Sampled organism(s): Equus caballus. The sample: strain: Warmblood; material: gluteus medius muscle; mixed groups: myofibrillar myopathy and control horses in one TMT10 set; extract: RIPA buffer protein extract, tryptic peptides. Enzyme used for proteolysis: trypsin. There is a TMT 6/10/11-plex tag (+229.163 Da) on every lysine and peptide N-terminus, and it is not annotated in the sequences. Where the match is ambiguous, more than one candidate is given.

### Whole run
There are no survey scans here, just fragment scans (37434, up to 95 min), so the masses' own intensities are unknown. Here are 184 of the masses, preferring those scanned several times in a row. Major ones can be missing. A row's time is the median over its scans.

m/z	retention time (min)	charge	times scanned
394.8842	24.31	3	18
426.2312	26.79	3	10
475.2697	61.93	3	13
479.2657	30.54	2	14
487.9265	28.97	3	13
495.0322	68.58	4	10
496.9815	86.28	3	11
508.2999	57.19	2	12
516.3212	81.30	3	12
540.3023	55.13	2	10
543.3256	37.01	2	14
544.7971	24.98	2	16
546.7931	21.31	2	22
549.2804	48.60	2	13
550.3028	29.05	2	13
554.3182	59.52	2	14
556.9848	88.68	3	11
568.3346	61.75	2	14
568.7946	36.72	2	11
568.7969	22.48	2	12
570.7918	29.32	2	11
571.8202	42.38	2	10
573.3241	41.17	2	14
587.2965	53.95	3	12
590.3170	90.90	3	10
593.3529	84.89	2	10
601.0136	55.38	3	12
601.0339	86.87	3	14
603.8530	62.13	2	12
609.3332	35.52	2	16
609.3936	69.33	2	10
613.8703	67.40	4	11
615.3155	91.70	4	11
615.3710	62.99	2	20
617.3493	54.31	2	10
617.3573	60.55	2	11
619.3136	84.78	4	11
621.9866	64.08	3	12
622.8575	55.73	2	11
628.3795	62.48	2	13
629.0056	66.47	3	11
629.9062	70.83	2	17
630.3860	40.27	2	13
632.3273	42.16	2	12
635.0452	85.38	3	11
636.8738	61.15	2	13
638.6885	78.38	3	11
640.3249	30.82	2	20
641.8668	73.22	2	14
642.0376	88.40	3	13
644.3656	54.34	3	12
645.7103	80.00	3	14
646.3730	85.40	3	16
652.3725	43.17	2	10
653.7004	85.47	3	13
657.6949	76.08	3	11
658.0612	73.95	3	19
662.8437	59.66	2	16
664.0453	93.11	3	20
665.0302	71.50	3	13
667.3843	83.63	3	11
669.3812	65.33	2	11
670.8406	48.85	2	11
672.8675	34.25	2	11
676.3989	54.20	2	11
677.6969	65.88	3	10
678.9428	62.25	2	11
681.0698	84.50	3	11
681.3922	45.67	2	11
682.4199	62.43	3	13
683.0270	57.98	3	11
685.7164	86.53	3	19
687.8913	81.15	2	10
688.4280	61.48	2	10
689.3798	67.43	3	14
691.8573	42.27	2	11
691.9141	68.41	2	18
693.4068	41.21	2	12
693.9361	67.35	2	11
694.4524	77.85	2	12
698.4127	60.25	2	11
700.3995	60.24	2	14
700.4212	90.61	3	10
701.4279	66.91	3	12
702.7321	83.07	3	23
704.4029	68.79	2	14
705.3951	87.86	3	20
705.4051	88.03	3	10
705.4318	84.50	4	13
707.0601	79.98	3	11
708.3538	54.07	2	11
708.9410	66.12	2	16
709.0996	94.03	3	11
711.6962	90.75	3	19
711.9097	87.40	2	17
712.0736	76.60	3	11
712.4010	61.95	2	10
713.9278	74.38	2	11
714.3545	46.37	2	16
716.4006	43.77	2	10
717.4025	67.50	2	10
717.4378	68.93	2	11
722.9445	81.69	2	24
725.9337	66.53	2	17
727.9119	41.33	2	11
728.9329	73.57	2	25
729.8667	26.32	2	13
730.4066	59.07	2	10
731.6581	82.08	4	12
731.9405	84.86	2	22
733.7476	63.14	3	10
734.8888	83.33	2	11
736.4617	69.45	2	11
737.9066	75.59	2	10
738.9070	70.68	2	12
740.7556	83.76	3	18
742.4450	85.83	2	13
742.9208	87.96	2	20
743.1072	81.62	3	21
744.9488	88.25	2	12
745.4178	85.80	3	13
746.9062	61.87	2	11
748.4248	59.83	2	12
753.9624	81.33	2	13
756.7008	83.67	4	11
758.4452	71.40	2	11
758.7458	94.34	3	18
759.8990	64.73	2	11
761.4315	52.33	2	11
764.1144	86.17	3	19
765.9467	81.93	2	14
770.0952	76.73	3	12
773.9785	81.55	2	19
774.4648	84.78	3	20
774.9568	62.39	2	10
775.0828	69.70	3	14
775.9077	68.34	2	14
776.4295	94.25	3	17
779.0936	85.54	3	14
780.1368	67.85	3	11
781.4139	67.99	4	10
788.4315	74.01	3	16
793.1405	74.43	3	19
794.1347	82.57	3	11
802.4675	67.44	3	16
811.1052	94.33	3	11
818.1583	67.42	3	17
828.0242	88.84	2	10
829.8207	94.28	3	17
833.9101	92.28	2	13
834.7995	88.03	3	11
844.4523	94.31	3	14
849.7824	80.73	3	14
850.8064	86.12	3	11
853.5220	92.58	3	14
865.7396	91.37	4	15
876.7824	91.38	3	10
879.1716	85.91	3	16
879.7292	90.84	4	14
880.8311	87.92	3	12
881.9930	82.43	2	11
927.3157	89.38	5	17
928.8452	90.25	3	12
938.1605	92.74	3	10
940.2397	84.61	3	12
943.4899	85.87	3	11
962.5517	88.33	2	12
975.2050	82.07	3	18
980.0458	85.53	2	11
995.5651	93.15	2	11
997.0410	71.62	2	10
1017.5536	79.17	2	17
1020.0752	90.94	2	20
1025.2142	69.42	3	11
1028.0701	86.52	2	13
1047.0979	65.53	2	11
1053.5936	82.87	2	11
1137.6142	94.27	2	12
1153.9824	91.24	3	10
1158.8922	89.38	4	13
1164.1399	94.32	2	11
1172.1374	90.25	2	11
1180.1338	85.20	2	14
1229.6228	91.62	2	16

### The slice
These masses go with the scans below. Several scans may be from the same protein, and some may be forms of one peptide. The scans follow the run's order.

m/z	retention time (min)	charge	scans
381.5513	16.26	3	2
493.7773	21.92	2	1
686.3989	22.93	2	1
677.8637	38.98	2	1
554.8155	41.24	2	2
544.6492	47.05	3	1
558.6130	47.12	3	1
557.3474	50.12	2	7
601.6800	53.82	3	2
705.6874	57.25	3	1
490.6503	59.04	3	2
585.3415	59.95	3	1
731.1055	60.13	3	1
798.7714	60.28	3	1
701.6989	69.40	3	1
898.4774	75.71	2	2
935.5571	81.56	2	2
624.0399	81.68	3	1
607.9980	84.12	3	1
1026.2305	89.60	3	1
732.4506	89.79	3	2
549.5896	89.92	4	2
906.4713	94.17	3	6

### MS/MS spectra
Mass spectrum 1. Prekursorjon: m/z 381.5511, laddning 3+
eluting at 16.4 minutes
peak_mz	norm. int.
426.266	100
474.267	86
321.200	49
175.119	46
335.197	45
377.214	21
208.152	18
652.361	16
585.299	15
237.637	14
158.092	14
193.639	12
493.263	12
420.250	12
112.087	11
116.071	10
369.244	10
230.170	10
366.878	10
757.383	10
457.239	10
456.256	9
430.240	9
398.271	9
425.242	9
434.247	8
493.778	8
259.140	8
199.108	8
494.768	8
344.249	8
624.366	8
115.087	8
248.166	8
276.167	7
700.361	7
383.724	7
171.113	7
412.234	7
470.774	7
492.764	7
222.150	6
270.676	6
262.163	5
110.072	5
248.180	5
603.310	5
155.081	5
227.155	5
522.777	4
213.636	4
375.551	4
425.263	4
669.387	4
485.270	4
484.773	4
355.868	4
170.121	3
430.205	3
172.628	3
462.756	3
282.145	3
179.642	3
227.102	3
Matches: {"RGPEPTTR": 0.99}
Annotated peaks: R-NH3 immonium at 112.087 | GP internal at 155.081 | y1-NH3 at 158.092 | PT-CO internal at 171.113 | y1 at 175.119 | b1(2+) at 193.639 | PT internal at 199.108 | b2-NH3(2+) at 213.636 | b2(2+) at 222.150 | PE internal at 227.102 | intact tag at 230.170 | y4(2+) at 237.637 | y2-NH3 at 259.140 | b3-NH3(2+) at 262.163 | b3(2+) at 270.676 | y2 at 276.167 | b4(2+) at 335.197 | p-H2O(3+) at 375.551 | y3 at 377.214 | b5(2+) at 383.724 | b6-H2O(2+) at 425.242 | b2-NH3 at 426.266 | b6(2+) at 434.247 | y4-H2O at 456.256 | y4-NH3 at 457.239 | y4 at 474.267 | b7(2+) at 484.773 | b7(2+) isotope at 485.270 | y5-H2O at 585.299 | y5 at 603.310 | b4-NH3 at 652.361 | b4 at 669.387 | y6 at 700.361 | y7 at 757.383

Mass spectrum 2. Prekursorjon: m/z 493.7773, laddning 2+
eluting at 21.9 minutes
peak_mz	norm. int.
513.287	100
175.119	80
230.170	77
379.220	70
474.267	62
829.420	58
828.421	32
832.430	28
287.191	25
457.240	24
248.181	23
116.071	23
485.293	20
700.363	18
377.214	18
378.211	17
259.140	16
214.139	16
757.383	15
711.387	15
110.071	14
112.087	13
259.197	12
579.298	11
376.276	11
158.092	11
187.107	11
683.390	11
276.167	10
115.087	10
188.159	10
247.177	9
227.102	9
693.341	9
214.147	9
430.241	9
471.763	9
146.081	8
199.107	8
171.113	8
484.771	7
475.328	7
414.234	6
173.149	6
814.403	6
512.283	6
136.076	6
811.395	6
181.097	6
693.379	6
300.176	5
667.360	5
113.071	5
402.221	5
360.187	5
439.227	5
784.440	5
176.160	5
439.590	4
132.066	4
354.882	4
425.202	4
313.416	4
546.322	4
Against scan 1, the neutral mass is about 156.09 Da lighter. The peaks in common include scan 1's y1, y2, y3, y4 and y6. Shifted by that mass: that scan's b4 to 513.287 (b3 here).
Matches: {"GPEPTTR": 0.99}
Annotated peaks: R-NH3 immonium at 112.087 | y1-NH3 at 158.092 | PT-CO internal at 171.113 | y1 at 175.119 | PT-H2O internal at 181.097 | PT internal at 199.107 | PE internal at 227.102 | intact tag at 230.170 | y2-NH3 at 259.140 | a1 at 259.197 | y2 at 276.167 | b1 at 287.191 | y3-NH3 at 360.187 | y3 at 377.214 | PEPT internal at 425.202 | y4-NH3 at 457.240 | y4 at 474.267 | p-H2O(2+) at 484.771 | a3 at 485.293 | b3 at 513.287 | a5 at 683.390 | b5-H2O at 693.379 | y6 at 700.363 | b5 at 711.387

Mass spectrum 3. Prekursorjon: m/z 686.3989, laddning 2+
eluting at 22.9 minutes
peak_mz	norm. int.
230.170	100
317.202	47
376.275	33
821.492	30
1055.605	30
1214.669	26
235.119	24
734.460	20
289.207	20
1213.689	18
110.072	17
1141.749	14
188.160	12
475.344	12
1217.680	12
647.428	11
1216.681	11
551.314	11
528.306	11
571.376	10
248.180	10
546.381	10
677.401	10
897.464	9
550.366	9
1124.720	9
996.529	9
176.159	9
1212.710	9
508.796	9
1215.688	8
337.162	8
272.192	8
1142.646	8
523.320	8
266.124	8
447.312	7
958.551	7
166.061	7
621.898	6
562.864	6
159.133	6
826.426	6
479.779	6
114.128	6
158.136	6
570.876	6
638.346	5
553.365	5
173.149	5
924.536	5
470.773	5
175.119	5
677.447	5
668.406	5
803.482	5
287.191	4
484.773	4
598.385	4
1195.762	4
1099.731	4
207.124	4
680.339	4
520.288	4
Matches: {"SPHSSTAVK": 0.99}
Annotated peaks: H immonium at 110.072 | PH-CO internal at 207.124 | intact tag at 230.170 | PH internal at 235.119 | a1 at 289.207 | b1 at 317.202 | y1 at 376.275 | y7-H2O(2+) at 470.773 | y2 at 475.344 | y7(2+) at 479.779 | a3 at 523.320 | y8(2+) at 528.306 | y3 at 546.381 | b3 at 551.314 | b4 at 638.346 | y4 at 647.428 | p-H2O(2+) at 677.401 | y5 at 734.460 | y6-H2O at 803.482 | y6 at 821.492 | b6 at 826.426 | b7 at 897.464 | y7 at 958.551 | b8 at 996.529 | y8 at 1055.605

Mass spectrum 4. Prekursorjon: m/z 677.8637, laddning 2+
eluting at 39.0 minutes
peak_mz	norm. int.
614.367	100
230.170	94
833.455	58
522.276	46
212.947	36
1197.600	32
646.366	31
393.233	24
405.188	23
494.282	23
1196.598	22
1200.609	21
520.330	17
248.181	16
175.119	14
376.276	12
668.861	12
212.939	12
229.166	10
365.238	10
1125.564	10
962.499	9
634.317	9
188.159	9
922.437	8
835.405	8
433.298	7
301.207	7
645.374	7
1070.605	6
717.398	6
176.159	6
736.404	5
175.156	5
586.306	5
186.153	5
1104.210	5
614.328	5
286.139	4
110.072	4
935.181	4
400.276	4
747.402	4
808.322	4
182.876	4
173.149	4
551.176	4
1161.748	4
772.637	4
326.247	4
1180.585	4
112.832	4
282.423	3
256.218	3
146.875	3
Matches: {"YEPSESGK": 0.99}
Annotated peaks: intact tag at 230.170 | a1 at 365.238 | y1 at 376.276 | b1 at 393.233 | y2 at 433.298 | a2 at 494.282 | y3 at 520.330 | b2 at 522.276 | p-H2O(2+) at 668.861 | y5 at 736.404 | y6 at 833.455 | b5 at 835.405 | b6 at 922.437 | y7 at 962.499

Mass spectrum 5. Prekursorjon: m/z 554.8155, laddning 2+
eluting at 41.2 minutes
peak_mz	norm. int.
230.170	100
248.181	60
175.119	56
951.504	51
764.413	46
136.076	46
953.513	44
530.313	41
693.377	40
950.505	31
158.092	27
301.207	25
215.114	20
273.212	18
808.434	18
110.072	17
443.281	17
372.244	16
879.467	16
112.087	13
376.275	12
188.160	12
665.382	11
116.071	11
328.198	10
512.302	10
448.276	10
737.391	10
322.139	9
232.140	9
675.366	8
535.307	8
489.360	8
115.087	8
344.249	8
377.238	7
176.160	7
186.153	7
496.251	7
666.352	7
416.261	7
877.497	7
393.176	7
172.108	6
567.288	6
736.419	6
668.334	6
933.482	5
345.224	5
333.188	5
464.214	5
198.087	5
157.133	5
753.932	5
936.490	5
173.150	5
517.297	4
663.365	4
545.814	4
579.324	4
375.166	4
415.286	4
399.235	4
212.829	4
Matches: {"AAASYALGR": 0.99}
Annotated peaks: R-NH3 immonium at 112.087 | Y immonium at 136.076 | y1-NH3 at 158.092 | y1 at 175.119 | y2-NH3 at 215.114 | intact tag at 230.170 | y2 at 232.140 | a1 at 273.212 | b1 at 301.207 | ASY internal at 322.139 | y3-NH3 at 328.198 | a2 at 344.249 | y3 at 345.224 | b2 at 372.244 | AASY internal at 393.176 | y4-NH3 at 399.235 | a3 at 415.286 | y4 at 416.261 | b3 at 443.281 | b4-H2O at 512.302 | b4 at 530.313 | p-H2O(2+) at 545.814 | y5 at 579.324 | a5 at 665.382 | y6 at 666.352 | b5-H2O at 675.366 | b5 at 693.377 | a6 at 736.419 | y7 at 737.391 | b6 at 764.413 | y8 at 808.434 | b7 at 877.497

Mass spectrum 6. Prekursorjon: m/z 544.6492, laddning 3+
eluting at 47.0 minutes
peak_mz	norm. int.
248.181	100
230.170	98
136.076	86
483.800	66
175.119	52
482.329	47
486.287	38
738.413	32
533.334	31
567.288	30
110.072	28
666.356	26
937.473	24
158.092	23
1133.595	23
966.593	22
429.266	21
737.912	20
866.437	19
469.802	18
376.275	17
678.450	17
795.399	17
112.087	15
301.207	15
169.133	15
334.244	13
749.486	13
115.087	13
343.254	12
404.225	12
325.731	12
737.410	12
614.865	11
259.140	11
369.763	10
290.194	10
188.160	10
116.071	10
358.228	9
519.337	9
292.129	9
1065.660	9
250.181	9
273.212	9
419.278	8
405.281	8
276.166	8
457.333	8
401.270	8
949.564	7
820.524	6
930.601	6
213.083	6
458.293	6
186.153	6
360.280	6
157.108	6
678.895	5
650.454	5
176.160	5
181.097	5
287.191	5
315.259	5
Matches: {"LRPVAAEVYQTR": 0.99}
Annotated peaks: R-NH3 immonium at 112.087 | Y immonium at 136.076 | y1-H2O at 157.108 | y1-NH3 at 158.092 | y1 at 175.119 | intact tag at 230.170 | b2(2+) at 250.181 | y2-NH3 at 259.140 | y2 at 276.166 | b3-NH3(2+) at 290.194 | YQ internal at 292.129 | a1 at 315.259 | b1 at 343.254 | y3 at 404.225 | b6(2+) at 419.278 | b2-NH3 at 482.329 | b7(2+) at 483.800 | b8(2+) at 533.334 | y4 at 567.288 | b9(2+) at 614.865 | y5 at 666.356 | b4-NH3 at 678.450 | b10(2+) at 678.895 | b5-NH3 at 749.486 | y6 at 795.399 | b6-NH3 at 820.524 | y7 at 866.437 | y8 at 937.473 | b7-NH3 at 949.564 | b7 at 966.593 | b8 at 1065.660 | y10 at 1133.595

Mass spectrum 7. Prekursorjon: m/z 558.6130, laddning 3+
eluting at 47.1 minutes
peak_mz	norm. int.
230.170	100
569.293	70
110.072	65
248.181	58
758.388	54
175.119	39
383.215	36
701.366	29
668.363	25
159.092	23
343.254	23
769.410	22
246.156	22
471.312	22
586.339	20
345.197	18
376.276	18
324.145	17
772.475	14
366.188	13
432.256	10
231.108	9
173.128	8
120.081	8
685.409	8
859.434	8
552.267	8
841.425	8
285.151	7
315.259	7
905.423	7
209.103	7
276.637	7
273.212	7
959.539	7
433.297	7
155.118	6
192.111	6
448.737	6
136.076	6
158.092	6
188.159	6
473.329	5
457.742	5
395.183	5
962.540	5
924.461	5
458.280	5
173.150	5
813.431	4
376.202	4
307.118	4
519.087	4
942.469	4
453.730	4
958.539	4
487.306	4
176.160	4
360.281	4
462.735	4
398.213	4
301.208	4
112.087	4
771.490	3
Matches: {"LQDDGM[Oxidation]TVWHAR": 0.99}
Annotated peaks: H immonium at 110.072 | R-NH3 immonium at 112.087 | y1-NH3 at 158.092 | W immonium at 159.092 | y1 at 175.119 | y3(2+) at 192.111 | HA internal at 209.103 | intact tag at 230.170 | y2 at 246.156 | y4-NH3(2+) at 276.637 | y4(2+) at 285.151 | a1 at 315.259 | WH internal at 324.145 | b1 at 343.254 | y3-NH3 at 366.188 | y6-H2O(2+) at 376.202 | y3 at 383.215 | WHA internal at 395.183 | b2 at 471.312 | y4-NH3 at 552.267 | y4 at 569.293 | b3 at 586.339 | y5 at 668.363 | b4 at 701.366 | b5 at 758.388 | y6 at 769.410 | b6-CH4SO at 841.425 | b6 at 905.423 | b7-CH4SO at 942.469

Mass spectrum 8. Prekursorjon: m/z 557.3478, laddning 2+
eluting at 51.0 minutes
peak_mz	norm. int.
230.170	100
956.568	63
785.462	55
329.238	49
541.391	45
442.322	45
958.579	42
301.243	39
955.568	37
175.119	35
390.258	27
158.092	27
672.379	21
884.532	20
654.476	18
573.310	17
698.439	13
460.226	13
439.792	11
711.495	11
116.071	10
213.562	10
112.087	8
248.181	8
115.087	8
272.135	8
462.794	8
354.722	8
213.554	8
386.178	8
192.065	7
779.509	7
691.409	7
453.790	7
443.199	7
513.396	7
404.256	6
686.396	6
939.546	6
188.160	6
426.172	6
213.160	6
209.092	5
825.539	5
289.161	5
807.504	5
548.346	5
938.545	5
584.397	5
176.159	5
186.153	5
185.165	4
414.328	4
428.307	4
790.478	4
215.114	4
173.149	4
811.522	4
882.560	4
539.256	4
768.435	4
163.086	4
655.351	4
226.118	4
Matches: {"VLVIGNGGR": 0.99}
Annotated peaks: R-NH3 immonium at 112.087 | y1-NH3 at 158.092 | y1 at 175.119 | LV-CO internal at 185.165 | LV internal at 213.160 | y2-NH3 at 215.114 | intact tag at 230.170 | y3-NH3 at 272.135 | y3 at 289.161 | a1 at 301.243 | b1 at 329.238 | y4-NH3 at 386.178 | a2 at 414.328 | b2 at 442.322 | y5-NH3 at 443.199 | y5 at 460.226 | a3 at 513.396 | b3 at 541.391 | p-H2O(2+) at 548.346 | y6 at 573.310 | b4 at 654.476 | y7-NH3 at 655.351 | y7 at 672.379 | b5 at 711.495 | y8-NH3 at 768.435 | y8 at 785.462 | b6 at 825.539 | b7 at 882.560
Probable co-eluting peptide: VVGVNIAGR (2+), giving b2 at 428.307 | b4 at 584.397 | y7 at 686.396 | b5 at 698.439 | b6 at 811.522

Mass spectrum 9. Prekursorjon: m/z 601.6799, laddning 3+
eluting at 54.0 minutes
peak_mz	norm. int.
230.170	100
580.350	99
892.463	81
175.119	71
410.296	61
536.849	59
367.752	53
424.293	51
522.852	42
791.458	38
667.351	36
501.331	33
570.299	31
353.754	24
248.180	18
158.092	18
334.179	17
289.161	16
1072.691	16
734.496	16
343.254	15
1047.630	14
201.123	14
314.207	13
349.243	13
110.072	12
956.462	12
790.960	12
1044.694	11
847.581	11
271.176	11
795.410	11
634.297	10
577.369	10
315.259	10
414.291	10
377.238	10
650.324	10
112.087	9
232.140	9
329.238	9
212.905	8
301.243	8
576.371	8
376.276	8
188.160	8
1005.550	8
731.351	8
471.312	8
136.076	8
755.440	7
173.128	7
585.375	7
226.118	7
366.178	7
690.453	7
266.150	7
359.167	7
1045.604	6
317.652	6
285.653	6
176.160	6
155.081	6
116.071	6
Matches: {"FKIPGAPPASM[Oxidation]GR": 0.99}
Annotated peaks: R-NH3 immonium at 112.087 | y1-NH3 at 158.092 | y1 at 175.119 | PGA internal at 226.118 | intact tag at 230.170 | y2 at 232.140 | APP internal at 266.150 | y6-CH4SO(2+) at 285.653 | y6(2+) at 317.652 | y7-CH4SO(2+) at 334.179 | a1 at 349.243 | y7(2+) at 366.178 | b2(2+) at 367.752 | b1 at 377.238 | b3(2+) at 424.293 | b5(2+) at 501.331 | b6(2+) at 536.849 | y6-CH4SO at 570.299 | b7-H2O(2+) at 576.371 | p-CH4SO(3+) at 580.350 | b7(2+) at 585.375 | y6 at 634.297 | y7-CH4SO at 667.351 | y7 at 731.351 | b2 at 734.496 | y9-CH4SO at 795.410 | b3 at 847.581 | y10-CH4SO at 892.463 | y10 at 956.462 | y11-CH4SO at 1005.550 | a6 at 1044.694 | b6 at 1072.691

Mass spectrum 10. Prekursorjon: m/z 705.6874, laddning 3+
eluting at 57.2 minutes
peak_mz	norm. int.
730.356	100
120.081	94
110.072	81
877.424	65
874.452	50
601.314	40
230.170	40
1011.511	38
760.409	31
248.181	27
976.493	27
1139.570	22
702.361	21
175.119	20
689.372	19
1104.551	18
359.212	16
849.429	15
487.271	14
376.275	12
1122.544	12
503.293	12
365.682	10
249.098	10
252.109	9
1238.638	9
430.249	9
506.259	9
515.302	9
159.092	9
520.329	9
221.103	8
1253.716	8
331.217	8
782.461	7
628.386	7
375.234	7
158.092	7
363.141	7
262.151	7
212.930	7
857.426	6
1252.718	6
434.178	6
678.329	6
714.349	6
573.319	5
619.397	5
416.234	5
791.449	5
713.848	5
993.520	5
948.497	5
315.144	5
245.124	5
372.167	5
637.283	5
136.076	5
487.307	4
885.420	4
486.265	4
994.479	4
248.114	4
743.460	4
Matches: {"EAGNEFVQHNAWQLSR": 0.99}
Annotated peaks: H immonium at 110.072 | F immonium at 120.081 | y1-NH3 at 158.092 | W immonium at 159.092 | y1 at 175.119 | intact tag at 230.170 | y2-NH3 at 245.124 | HN internal at 252.109 | y2 at 262.151 | WQ internal at 315.144 | a1 at 331.217 | b1 at 359.212 | NAW internal at 372.167 | y3 at 375.234 | b2 at 430.249 | y4-NH3 at 486.265 | b3 at 487.271 | y4 at 503.293 | y8(2+) at 506.259 | a4 at 573.319 | b4 at 601.314 | b10(2+) at 678.329 | y5 at 689.372 | a5 at 702.361 | b11(2+) at 713.848 | b11(2+) isotope at 714.349 | b5 at 730.356 | y6 at 760.409 | a6 at 849.429 | y7-NH3 at 857.426 | y7 at 874.452 | b6 at 877.424 | a7 at 948.497 | b7 at 976.493 | y8-NH3 at 994.479 | y8 at 1011.511 | b8 at 1104.551 | y9-NH3 at 1122.544 | y9 at 1139.570 | y10 at 1238.638
Probable co-eluting peptide: EGVLYVGSK (2+), giving y1 at 376.275 | b2 at 416.234 | b3 at 515.302 | y3 at 520.329 | y4 at 619.397 | b4 at 628.386 | y5 at 782.461 | b5 at 791.449

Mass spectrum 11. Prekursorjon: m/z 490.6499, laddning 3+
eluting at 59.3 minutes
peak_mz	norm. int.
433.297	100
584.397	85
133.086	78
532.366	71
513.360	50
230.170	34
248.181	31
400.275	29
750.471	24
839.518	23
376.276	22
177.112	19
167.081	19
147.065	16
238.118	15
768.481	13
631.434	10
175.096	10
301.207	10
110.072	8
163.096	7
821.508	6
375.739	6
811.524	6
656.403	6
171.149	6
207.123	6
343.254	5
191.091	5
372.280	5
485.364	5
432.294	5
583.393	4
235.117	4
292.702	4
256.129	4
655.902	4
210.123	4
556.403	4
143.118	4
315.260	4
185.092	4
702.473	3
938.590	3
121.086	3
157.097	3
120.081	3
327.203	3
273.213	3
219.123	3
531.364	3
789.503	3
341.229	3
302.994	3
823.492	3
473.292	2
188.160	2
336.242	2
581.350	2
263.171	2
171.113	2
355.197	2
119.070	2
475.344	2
Matches: {"AVIAPSAVVGK": 0.99}
Annotated peaks: AV-CO internal at 143.118 | VG internal at 157.097 | PS-H2O internal at 167.081 | AV internal at 171.113 | PS internal at 185.092 | intact tag at 230.170 | APS-H2O internal at 238.118 | APS internal at 256.129 | a1 at 273.213 | b1 at 301.207 | AVVG internal at 327.203 | PSAV internal at 355.197 | a2 at 372.280 | y1 at 376.276 | b2 at 400.275 | y2 at 433.297 | a3 at 485.364 | b3 at 513.360 | y3 at 532.366 | a4 at 556.403 | b4 at 584.397 | y4 at 631.434 | y5 at 702.473 | b6-H2O at 750.471 | b6 at 768.481 | y6 at 789.503 | a7 at 811.524 | b7-H2O at 821.508 | b7 at 839.518 | b8 at 938.590

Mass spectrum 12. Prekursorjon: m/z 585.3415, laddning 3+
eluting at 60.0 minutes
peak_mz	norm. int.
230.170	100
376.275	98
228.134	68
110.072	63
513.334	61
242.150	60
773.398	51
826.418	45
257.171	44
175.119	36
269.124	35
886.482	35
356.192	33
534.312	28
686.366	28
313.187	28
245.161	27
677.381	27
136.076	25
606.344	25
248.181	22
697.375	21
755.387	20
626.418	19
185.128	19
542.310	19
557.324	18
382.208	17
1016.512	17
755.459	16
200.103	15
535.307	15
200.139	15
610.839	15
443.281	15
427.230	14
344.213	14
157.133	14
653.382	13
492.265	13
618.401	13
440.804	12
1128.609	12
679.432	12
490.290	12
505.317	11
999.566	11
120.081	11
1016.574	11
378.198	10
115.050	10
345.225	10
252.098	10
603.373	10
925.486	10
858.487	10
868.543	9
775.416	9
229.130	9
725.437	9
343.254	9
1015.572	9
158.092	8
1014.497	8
Matches: {"NVNESLLELHK": 0.99}
Annotated peaks: H immonium at 110.072 | intact tag at 230.170 | y2(2+) at 257.171 | b1 at 344.213 | y1 at 376.275 | b2 at 443.281 | y2 at 513.334 | b3 at 557.324 | y3 at 626.418 | b4 at 686.366 | b5-H2O at 755.387 | y4 at 755.459 | b5 at 773.398 | a6 at 858.487 | y5 at 868.543 | b6 at 886.482 | b7 at 999.566 | b8 at 1128.609

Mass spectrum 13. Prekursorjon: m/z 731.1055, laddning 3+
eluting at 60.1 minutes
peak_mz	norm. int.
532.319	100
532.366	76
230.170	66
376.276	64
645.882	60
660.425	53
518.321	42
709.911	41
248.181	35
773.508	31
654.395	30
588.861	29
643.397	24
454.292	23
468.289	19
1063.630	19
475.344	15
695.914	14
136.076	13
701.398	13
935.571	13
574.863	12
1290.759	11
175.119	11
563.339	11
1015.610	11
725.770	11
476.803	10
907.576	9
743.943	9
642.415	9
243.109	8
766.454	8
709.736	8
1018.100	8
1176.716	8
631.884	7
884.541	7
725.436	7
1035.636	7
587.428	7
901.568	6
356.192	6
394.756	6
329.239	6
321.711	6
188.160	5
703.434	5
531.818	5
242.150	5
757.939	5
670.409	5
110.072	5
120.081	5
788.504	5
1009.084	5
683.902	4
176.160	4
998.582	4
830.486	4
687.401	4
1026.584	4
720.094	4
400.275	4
Matches: {"KGSGFQLNQLQGVK": 0.99}
Annotated peaks: F immonium at 120.081 | intact tag at 230.170 | QL internal at 242.150 | NQ internal at 243.109 | QLN internal at 356.192 | y1 at 376.276 | b4(2+) at 394.756 | b5(2+) at 468.289 | y2 at 475.344 | b6(2+) at 532.319 | y3 at 532.366 | b1 at 587.428 | b7(2+) at 588.861 | y4-H2O at 642.415 | y4-NH3 at 643.397 | b8(2+) at 645.882 | y4 at 660.425 | b9-NH3(2+) at 701.398 | b9(2+) at 709.911 | p-NH3(3+) at 725.436 | p-NH3(3+) isotope at 725.770 | b10-NH3(2+) at 757.939 | b10(2+) at 766.454 | y5 at 773.508 | b4 at 788.504 | b11(2+) at 830.486 | y6-NH3 at 884.541 | y6 at 901.568 | a5 at 907.576 | b5 at 935.571 | y7-NH3 at 998.582 | y7 at 1015.610 | a6 at 1035.636 | b6 at 1063.630 | b7 at 1176.716 | b8 at 1290.759

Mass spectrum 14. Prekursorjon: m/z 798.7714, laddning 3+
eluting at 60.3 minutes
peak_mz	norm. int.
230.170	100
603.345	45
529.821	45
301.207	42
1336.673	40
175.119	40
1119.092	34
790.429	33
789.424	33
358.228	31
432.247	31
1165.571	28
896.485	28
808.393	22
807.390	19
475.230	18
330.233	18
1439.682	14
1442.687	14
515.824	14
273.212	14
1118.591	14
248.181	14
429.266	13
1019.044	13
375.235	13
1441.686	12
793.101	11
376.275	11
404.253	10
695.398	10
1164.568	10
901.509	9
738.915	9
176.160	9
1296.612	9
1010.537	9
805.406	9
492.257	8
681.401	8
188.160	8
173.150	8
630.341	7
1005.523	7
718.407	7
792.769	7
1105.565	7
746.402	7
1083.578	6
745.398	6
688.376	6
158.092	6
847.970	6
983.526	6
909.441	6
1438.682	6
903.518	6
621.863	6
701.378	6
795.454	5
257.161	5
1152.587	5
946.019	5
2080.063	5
Matches: {"QAGGSAKPSFSISDVETVR": 0.99}
Annotated peaks: y1-NH3 at 158.092 | y1 at 175.119 | intact tag at 230.170 | y2-NH3 at 257.161 | a1 at 330.233 | b1 at 358.228 | y3 at 375.235 | b2 at 429.266 | b7(2+) at 529.821 | y5 at 603.345 | b9(2+) at 621.863 | b5 at 630.341 | b10(2+) at 695.398 | b6 at 701.378 | b11(2+) at 738.915 | p-H2O(3+) at 792.769 | p-NH3(3+) at 793.101 | b12(2+) at 795.454 | y7 at 805.406 | b14(2+) at 896.485 | b15(2+) at 946.019 | y17(2+) at 983.526 | y9 at 1005.523 | b16(2+) at 1010.537 | y18(2+) at 1019.044 | y10 at 1152.587 | y12 at 1336.673

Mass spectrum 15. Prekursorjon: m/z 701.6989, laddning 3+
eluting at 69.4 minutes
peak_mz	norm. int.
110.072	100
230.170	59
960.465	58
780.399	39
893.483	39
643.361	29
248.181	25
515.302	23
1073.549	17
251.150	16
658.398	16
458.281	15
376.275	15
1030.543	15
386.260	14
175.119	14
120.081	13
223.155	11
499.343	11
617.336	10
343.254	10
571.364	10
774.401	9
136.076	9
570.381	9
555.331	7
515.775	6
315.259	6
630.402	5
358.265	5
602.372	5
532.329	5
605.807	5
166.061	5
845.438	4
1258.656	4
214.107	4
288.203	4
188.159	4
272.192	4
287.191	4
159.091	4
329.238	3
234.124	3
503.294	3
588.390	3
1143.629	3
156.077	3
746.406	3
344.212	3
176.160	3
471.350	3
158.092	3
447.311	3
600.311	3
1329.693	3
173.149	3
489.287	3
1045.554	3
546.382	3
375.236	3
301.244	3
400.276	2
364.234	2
Matches: {"LGDQMADLHLYNQSLR": 0.99}
Annotated peaks: H immonium at 110.072 | Y immonium at 136.076 | y1-NH3 at 158.092 | y1 at 175.119 | LH-CO internal at 223.155 | intact tag at 230.170 | LH internal at 251.150 | y2 at 288.203 | a1 at 315.259 | b1 at 343.254 | LHL internal at 364.234 | y3 at 375.236 | b2 at 400.276 | y4 at 503.294 | b3 at 515.302 | y8(2+) at 515.775 | y5-NH3 at 600.311 | b9(2+) at 605.807 | y5 at 617.336 | b4 at 643.361 | a5 at 746.406 | b5 at 774.401 | y6 at 780.399 | b6 at 845.438 | y7 at 893.483 | b7 at 960.465 | y8 at 1030.543 | a8 at 1045.554 | b8 at 1073.549 | y9 at 1143.629 | y10 at 1258.656 | y11 at 1329.693

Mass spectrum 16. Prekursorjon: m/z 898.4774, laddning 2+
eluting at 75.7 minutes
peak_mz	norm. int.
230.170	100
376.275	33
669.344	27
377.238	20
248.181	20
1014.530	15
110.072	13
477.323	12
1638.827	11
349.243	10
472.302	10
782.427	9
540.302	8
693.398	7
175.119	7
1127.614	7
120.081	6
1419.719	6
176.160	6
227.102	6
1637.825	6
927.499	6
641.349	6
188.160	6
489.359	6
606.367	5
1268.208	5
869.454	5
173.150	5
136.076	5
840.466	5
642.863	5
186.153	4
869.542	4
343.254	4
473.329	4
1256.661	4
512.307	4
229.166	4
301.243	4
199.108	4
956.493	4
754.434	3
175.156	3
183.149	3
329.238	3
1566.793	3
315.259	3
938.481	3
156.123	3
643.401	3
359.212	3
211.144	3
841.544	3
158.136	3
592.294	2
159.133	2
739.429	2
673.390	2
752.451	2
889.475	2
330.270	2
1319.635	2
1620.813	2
Matches: {"FYEISSFSETK": 0.99}
Annotated peaks: F immonium at 120.081 | Y immonium at 136.076 | intact tag at 230.170 | a1 at 349.243 | y1 at 376.275 | b1 at 377.238 | y2 at 477.323 | a2 at 512.307 | b2 at 540.302 | y3 at 606.367 | a3 at 641.349 | b3 at 669.344 | y4 at 693.398 | a4 at 754.434 | b4 at 782.427 | y5 at 840.466 | b5 at 869.454 | p-H2O(2+) at 889.475 | y6 at 927.499 | b6-H2O at 938.481 | b6 at 956.493 | y7 at 1014.530 | y8 at 1127.614 | y9 at 1256.661 | b9 at 1319.635 | y10 at 1419.719

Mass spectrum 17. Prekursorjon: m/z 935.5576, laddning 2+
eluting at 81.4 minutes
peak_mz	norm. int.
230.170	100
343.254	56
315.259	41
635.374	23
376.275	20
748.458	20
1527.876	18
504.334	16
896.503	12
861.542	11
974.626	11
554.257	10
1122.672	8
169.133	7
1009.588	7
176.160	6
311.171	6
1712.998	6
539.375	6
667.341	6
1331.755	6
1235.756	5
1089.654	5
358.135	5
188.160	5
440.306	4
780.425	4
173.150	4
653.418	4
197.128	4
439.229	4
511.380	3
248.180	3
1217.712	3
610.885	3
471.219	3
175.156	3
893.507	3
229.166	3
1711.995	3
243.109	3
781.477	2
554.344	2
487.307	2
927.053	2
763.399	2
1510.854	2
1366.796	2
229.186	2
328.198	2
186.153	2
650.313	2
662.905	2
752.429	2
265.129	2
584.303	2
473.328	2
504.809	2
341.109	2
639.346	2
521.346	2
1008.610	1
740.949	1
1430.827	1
Matches: {"LPVNQDLLLMQK": 0.99}
Annotated peaks: PV-CO internal at 169.133 | PV internal at 197.128 | intact tag at 230.170 | NQ internal at 243.109 | PVN internal at 311.171 | a1 at 315.259 | b1 at 343.254 | NQD internal at 358.135 | y1 at 376.275 | PVNQ internal at 439.229 | b2 at 440.306 | NQDL internal at 471.219 | y2-NH3 at 487.307 | y2 at 504.334 | a3 at 511.380 | b3 at 539.375 | PVNQD internal at 554.257 | y3 at 635.374 | b4 at 653.418 | PVNQDL internal at 667.341 | y4 at 748.458 | b5 at 781.477 | y5 at 861.542 | b6 at 896.503 | p-NH3(2+) at 927.053 | y6 at 974.626 | b7 at 1009.588 | y7 at 1089.654 | b8 at 1122.672 | y8 at 1217.712 | b9 at 1235.756 | y9 at 1331.755 | b10 at 1366.796 | y10 at 1430.827 | y11-NH3 at 1510.854 | y11 at 1527.876

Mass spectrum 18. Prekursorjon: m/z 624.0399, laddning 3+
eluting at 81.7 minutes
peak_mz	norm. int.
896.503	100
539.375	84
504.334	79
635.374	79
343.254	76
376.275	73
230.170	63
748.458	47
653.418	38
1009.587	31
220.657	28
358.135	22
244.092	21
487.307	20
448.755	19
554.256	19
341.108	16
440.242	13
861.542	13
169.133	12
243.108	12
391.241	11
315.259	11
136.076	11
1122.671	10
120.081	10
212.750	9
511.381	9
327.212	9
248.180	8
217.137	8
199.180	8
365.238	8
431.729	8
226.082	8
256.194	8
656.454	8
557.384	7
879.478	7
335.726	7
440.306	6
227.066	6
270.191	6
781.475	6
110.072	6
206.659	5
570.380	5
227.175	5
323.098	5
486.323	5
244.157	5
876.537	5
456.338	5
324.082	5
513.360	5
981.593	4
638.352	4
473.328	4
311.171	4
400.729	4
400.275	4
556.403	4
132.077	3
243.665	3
The same neutral mass as scan 17, in a different charge state and at about the same time. The peaks in common include scan 17's b6, b7, b8, y1, y2, y3, y4 and y5.
Matches: {"LPVNQDLLLMQK": 0.99}
Annotated peaks: LL-CO internal at 199.180 | LL internal at 227.175 | intact tag at 230.170 | NQ internal at 243.108 | QD internal at 244.092 | y2-NH3(2+) at 244.157 | PVN internal at 311.171 | a1 at 315.259 | b1 at 343.254 | NQD internal at 358.135 | y1 at 376.275 | b2 at 440.306 | y2-H2O at 486.323 | y2-NH3 at 487.307 | y2 at 504.334 | a3 at 511.381 | b3 at 539.375 | PVNQD internal at 554.256 | y3 at 635.374 | b4 at 653.418 | y4 at 748.458 | b5 at 781.475 | y5 at 861.542 | b6-NH3 at 879.478 | b6 at 896.503 | a7 at 981.593 | b7 at 1009.587 | b8 at 1122.671

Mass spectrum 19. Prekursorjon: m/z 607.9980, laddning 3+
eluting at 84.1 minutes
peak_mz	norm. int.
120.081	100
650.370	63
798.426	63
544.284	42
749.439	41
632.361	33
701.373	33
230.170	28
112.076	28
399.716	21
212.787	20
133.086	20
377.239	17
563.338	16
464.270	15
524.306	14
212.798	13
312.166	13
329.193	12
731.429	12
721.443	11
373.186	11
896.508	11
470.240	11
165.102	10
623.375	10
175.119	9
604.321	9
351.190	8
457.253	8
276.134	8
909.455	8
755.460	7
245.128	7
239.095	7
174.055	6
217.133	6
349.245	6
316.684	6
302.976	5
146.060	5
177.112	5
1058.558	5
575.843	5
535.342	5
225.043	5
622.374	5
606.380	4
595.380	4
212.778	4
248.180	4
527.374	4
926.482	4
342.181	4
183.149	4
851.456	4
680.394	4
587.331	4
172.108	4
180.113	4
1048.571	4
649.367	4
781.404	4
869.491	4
Matches: {"FSVSVFQPPFQPGR": 0.99}
Annotated peaks: F immonium at 120.081 | y3(2+) at 165.102 | y1 at 175.119 | PF-CO internal at 217.133 | intact tag at 230.170 | PF internal at 245.128 | FQ internal at 276.134 | y3-NH3 at 312.166 | y3 at 329.193 | PPF internal at 342.181 | a1 at 349.245 | y6(2+) at 351.190 | FQP internal at 373.186 | b1 at 377.239 | y7(2+) at 399.716 | y4 at 457.253 | b2 at 464.270 | FQPP internal at 470.240 | a3 at 535.342 | b3 at 563.338 | y5 at 604.321 | a4 at 622.374 | b4-H2O at 632.361 | b4 at 650.370 | y6 at 701.373 | a5 at 721.443 | b5-H2O at 731.429 | b5 at 749.439 | y7-NH3 at 781.404 | y7 at 798.426 | b6 at 896.508 | y8-NH3 at 909.455 | y8 at 926.482

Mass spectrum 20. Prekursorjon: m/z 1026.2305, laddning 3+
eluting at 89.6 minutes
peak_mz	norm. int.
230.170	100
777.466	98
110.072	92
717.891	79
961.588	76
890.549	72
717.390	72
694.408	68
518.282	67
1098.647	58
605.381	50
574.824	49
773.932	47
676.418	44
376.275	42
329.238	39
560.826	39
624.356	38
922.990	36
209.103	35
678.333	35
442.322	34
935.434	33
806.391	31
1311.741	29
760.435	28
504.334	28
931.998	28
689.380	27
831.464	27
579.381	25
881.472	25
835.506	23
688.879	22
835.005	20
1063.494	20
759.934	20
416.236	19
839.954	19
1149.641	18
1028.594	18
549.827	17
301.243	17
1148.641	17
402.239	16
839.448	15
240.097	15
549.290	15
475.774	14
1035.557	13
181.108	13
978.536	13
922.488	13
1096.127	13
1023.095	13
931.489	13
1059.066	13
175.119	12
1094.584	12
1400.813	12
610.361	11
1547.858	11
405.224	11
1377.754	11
Matches: {"VIHDHFGIVEGLMTTVHAITATQK": 0.99}
Annotated peaks: H immonium at 110.072 | HA-CO internal at 181.108 | HA internal at 209.103 | intact tag at 230.170 | a1 at 301.243 | b1 at 329.238 | y1 at 376.275 | b5(2+) at 416.236 | b2 at 442.322 | y2 at 504.334 | b7(2+) at 518.282 | y8(2+) at 549.827 | b8(2+) at 574.824 | b3 at 579.381 | y3 at 605.381 | b9(2+) at 624.356 | y4 at 676.418 | b10(2+) at 688.879 | b10(2+) isotope at 689.380 | b4 at 694.408 | b11(2+) at 717.390 | b11(2+) isotope at 717.891 | y5-NH3 at 760.435 | b12(2+) at 773.932 | y5 at 777.466 | b5 at 831.464 | b13(2+) at 839.448 | b13(2+) isotope at 839.954 | y6 at 890.549 | b15-H2O(2+) at 931.489 | b15-H2O(2+) isotope at 931.998 | y7 at 961.588 | b6 at 978.536 | b7 at 1035.557 | y8 at 1098.647 | b8 at 1148.641 | b8 isotope at 1149.641

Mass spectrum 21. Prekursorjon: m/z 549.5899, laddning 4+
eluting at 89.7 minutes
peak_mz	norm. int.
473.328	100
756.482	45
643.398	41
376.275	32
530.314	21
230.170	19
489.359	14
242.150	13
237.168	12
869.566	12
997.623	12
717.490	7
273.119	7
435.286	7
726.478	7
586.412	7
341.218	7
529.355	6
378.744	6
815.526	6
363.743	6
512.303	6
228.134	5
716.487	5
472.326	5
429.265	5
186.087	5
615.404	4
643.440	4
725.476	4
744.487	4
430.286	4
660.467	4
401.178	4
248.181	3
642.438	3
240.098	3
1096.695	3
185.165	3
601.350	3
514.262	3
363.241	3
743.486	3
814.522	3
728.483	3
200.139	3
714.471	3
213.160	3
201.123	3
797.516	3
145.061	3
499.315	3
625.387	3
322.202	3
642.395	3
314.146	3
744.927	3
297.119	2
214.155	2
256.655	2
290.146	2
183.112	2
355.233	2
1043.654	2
Matches: {"AQTLIIQVISGQQLPK": 0.99}
Annotated peaks: SG internal at 145.061 | IS-H2O internal at 183.112 | VI-CO internal at 185.165 | GQ internal at 186.087 | QV-CO internal at 200.139 | IS internal at 201.123 | VI internal at 213.160 | IQ-CO internal at 214.155 | QV internal at 228.134 | intact tag at 230.170 | y2(2+) at 237.168 | IQ internal at 242.150 | SGQ internal at 273.119 | GQQ internal at 314.146 | IQV internal at 341.218 | IIQ internal at 355.233 | y1 at 376.275 | SGQQ internal at 401.178 | b2 at 429.265 | y2 at 473.328 | b3-H2O at 512.303 | b3 at 530.314 | y3 at 586.412 | a4 at 615.404 | b4-H2O at 625.387 | b4 at 643.398 | y4 at 714.471 | a5 at 728.483 | b5 at 756.482 | b6 at 869.566 | b7 at 997.623 | b8 at 1096.695

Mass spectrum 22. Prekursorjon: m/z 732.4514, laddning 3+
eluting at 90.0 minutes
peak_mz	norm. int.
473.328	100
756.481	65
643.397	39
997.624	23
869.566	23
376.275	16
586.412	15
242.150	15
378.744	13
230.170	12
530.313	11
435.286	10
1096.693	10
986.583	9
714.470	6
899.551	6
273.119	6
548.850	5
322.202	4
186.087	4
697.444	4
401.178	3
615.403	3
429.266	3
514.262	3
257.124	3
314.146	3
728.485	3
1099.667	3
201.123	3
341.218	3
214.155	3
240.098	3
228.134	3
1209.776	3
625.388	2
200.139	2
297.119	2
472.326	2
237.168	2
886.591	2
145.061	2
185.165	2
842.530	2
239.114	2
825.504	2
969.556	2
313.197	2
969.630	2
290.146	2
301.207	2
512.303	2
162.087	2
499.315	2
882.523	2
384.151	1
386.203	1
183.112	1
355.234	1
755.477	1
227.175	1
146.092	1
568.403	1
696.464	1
The same neutral mass as scan 21, at another charge and at about the same time. Recurring here: scan 21's b6, b7, b8, y1, y2, y2(2+), y3 and y4.
Matches: {"AQTLIIQVISGQQLPK": 0.99}
Annotated peaks: SG internal at 145.061 | IS-H2O internal at 183.112 | GQ internal at 186.087 | QV-CO internal at 200.139 | IS internal at 201.123 | IQ-CO internal at 214.155 | LI internal at 227.175 | QV internal at 228.134 | intact tag at 230.170 | y2(2+) at 237.168 | IQ internal at 242.150 | QQ internal at 257.124 | SGQ internal at 273.119 | b1 at 301.207 | GQQ internal at 314.146 | IQV internal at 341.218 | IIQ internal at 355.234 | y1 at 376.275 | ISGQ internal at 386.203 | SGQQ internal at 401.178 | b2 at 429.266 | y2 at 473.328 | b3-H2O at 512.303 | b3 at 530.313 | y3-H2O at 568.403 | y3 at 586.412 | a4 at 615.403 | b4-H2O at 625.388 | b4 at 643.397 | y4-H2O at 696.464 | y4-NH3 at 697.444 | y4 at 714.470 | a5 at 728.485 | b5 at 756.481 | y5-NH3 at 825.504 | y5 at 842.530 | b6 at 869.566 | y6-NH3 at 882.523 | y6 at 899.551 | y7-NH3 at 969.556 | a7 at 969.630 | y7 at 986.583 | b7 at 997.624 | b8 at 1096.693 | y8 at 1099.667 | b9 at 1209.776

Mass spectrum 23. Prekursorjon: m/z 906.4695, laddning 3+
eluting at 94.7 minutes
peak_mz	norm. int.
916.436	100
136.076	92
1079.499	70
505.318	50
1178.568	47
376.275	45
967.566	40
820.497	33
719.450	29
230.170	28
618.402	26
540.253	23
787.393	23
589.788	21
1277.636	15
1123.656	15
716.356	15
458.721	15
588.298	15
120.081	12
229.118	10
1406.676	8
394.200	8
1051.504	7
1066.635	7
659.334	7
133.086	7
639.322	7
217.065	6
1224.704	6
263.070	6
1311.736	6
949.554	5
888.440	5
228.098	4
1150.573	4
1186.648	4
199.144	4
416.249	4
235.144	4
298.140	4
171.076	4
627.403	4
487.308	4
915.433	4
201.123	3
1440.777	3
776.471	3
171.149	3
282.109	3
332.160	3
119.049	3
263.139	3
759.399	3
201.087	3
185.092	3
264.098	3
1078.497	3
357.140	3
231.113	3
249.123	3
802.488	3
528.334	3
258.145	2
Matches: {"WGDAGAEYVVESTGVFTTLEK": 0.99}
Annotated peaks: F immonium at 120.081 | Y immonium at 136.076 | VV-CO internal at 171.149 | VV internal at 199.144 | AE internal at 201.087 | VE-CO internal at 201.123 | VE internal at 229.118 | intact tag at 230.170 | FT-H2O internal at 231.113 | YV-CO internal at 235.144 | FT internal at 249.123 | TGV internal at 258.145 | YV internal at 263.139 | y1 at 376.275 | b1 at 416.249 | y2-H2O at 487.308 | y2 at 505.318 | b3 at 588.298 | y3 at 618.402 | b4 at 659.334 | b5 at 716.356 | y4 at 719.450 | a6 at 759.399 | b6 at 787.393 | y5-H2O at 802.488 | y5 at 820.497 | a7 at 888.440 | b7 at 916.436 | y6-H2O at 949.554 | y6 at 967.566 | a8 at 1051.504 | y7 at 1066.635 | b8 at 1079.499 | y8 at 1123.656 | a9 at 1150.573 | b9 at 1178.568 | y9 at 1224.704 | b10 at 1277.636 | y10 at 1311.736 | b11 at 1406.676 | y11 at 1440.777

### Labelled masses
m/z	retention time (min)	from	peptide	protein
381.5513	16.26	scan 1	RGPEPTTR	NDUFB11
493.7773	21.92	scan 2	GPEPTTR	NDUFB11
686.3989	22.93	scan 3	SPHSSTAVK	CAND2
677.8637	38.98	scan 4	YEPSESGK	PLCD4
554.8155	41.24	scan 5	AAASYALGR	CAND2
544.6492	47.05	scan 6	LRPVAAEVYQTR	LTF
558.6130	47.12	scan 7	LQDDGM[Oxidation]TVWHAR	PLCD4
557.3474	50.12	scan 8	VLVIGNGGR	GART
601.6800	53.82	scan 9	FKIPGAPPASM[Oxidation]GR	GDI2
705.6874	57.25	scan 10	EAGNEFVQHNAWQLSR	PLCD4
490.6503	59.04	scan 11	AVIAPSAVVGK	NDUFB11
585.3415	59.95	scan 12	NVNESLLELHK	FTH1
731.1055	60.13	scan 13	KGSGFQLNQLQGVK	LTF
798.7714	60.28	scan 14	QAGGSAKPSFSISDVETVR	PLCD4
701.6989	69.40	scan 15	LGDQMADLHLYNQSLR	FN3KRP
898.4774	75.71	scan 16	FYEISSFSETK	PLCD4
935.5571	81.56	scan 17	LPVNQDLLLMQK	PLCD4
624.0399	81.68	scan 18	LPVNQDLLLMQK	PLCD4
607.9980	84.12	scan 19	FSVSVFQPPFQPGR	USP19
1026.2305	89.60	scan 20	VIHDHFGIVEGLMTTVHAITATQK	GAPDH
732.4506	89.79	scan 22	AQTLIIQVISGQQLPK	PLCD4
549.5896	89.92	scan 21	AQTLIIQVISGQQLPK	PLCD4
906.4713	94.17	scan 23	WGDAGAEYVVESTGVFTTLEK	GAPDH

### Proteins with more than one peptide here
- Scans 1, 2 and 11: 3 peptides of NADH dehydrogenase [ubiquinone] 1 beta subcomplex subunit 11, mitochondrial (NDUFB11, A0A9L0RT56). These scans cover residues 36-54 of its 183 residues.
- Scans 3 and 5: 2 peptides of Cullin associated and neddylation dissociated 2 (putative) (CAND2, A0A3Q2HDN1). These scans cover residues 832-840 and 879-887 of its 1236 residues.
- Scans 4, 7, 10, 14, 16, 17, 18, 21 and 22: 7 peptides of Phosphoinositide phospholipase C (PLCD4, F6QD71). These scans cover residues 9-20, 40-70, 254-261, 557-567, 574-589 and 666-681 of its 802 residues.
- Scans 6 and 13: 2 peptides of Lactotransferrin (LTF, O77811). These scans cover residues 80-91 and 106-119 of its 695 residues.
- Scans 20 and 23: 2 peptides of Glyceraldehyde-3-phosphate dehydrogenase (GAPDH, A0A9L0SCR2). These scans cover residues 99-119 and 175-198 of its 347 residues.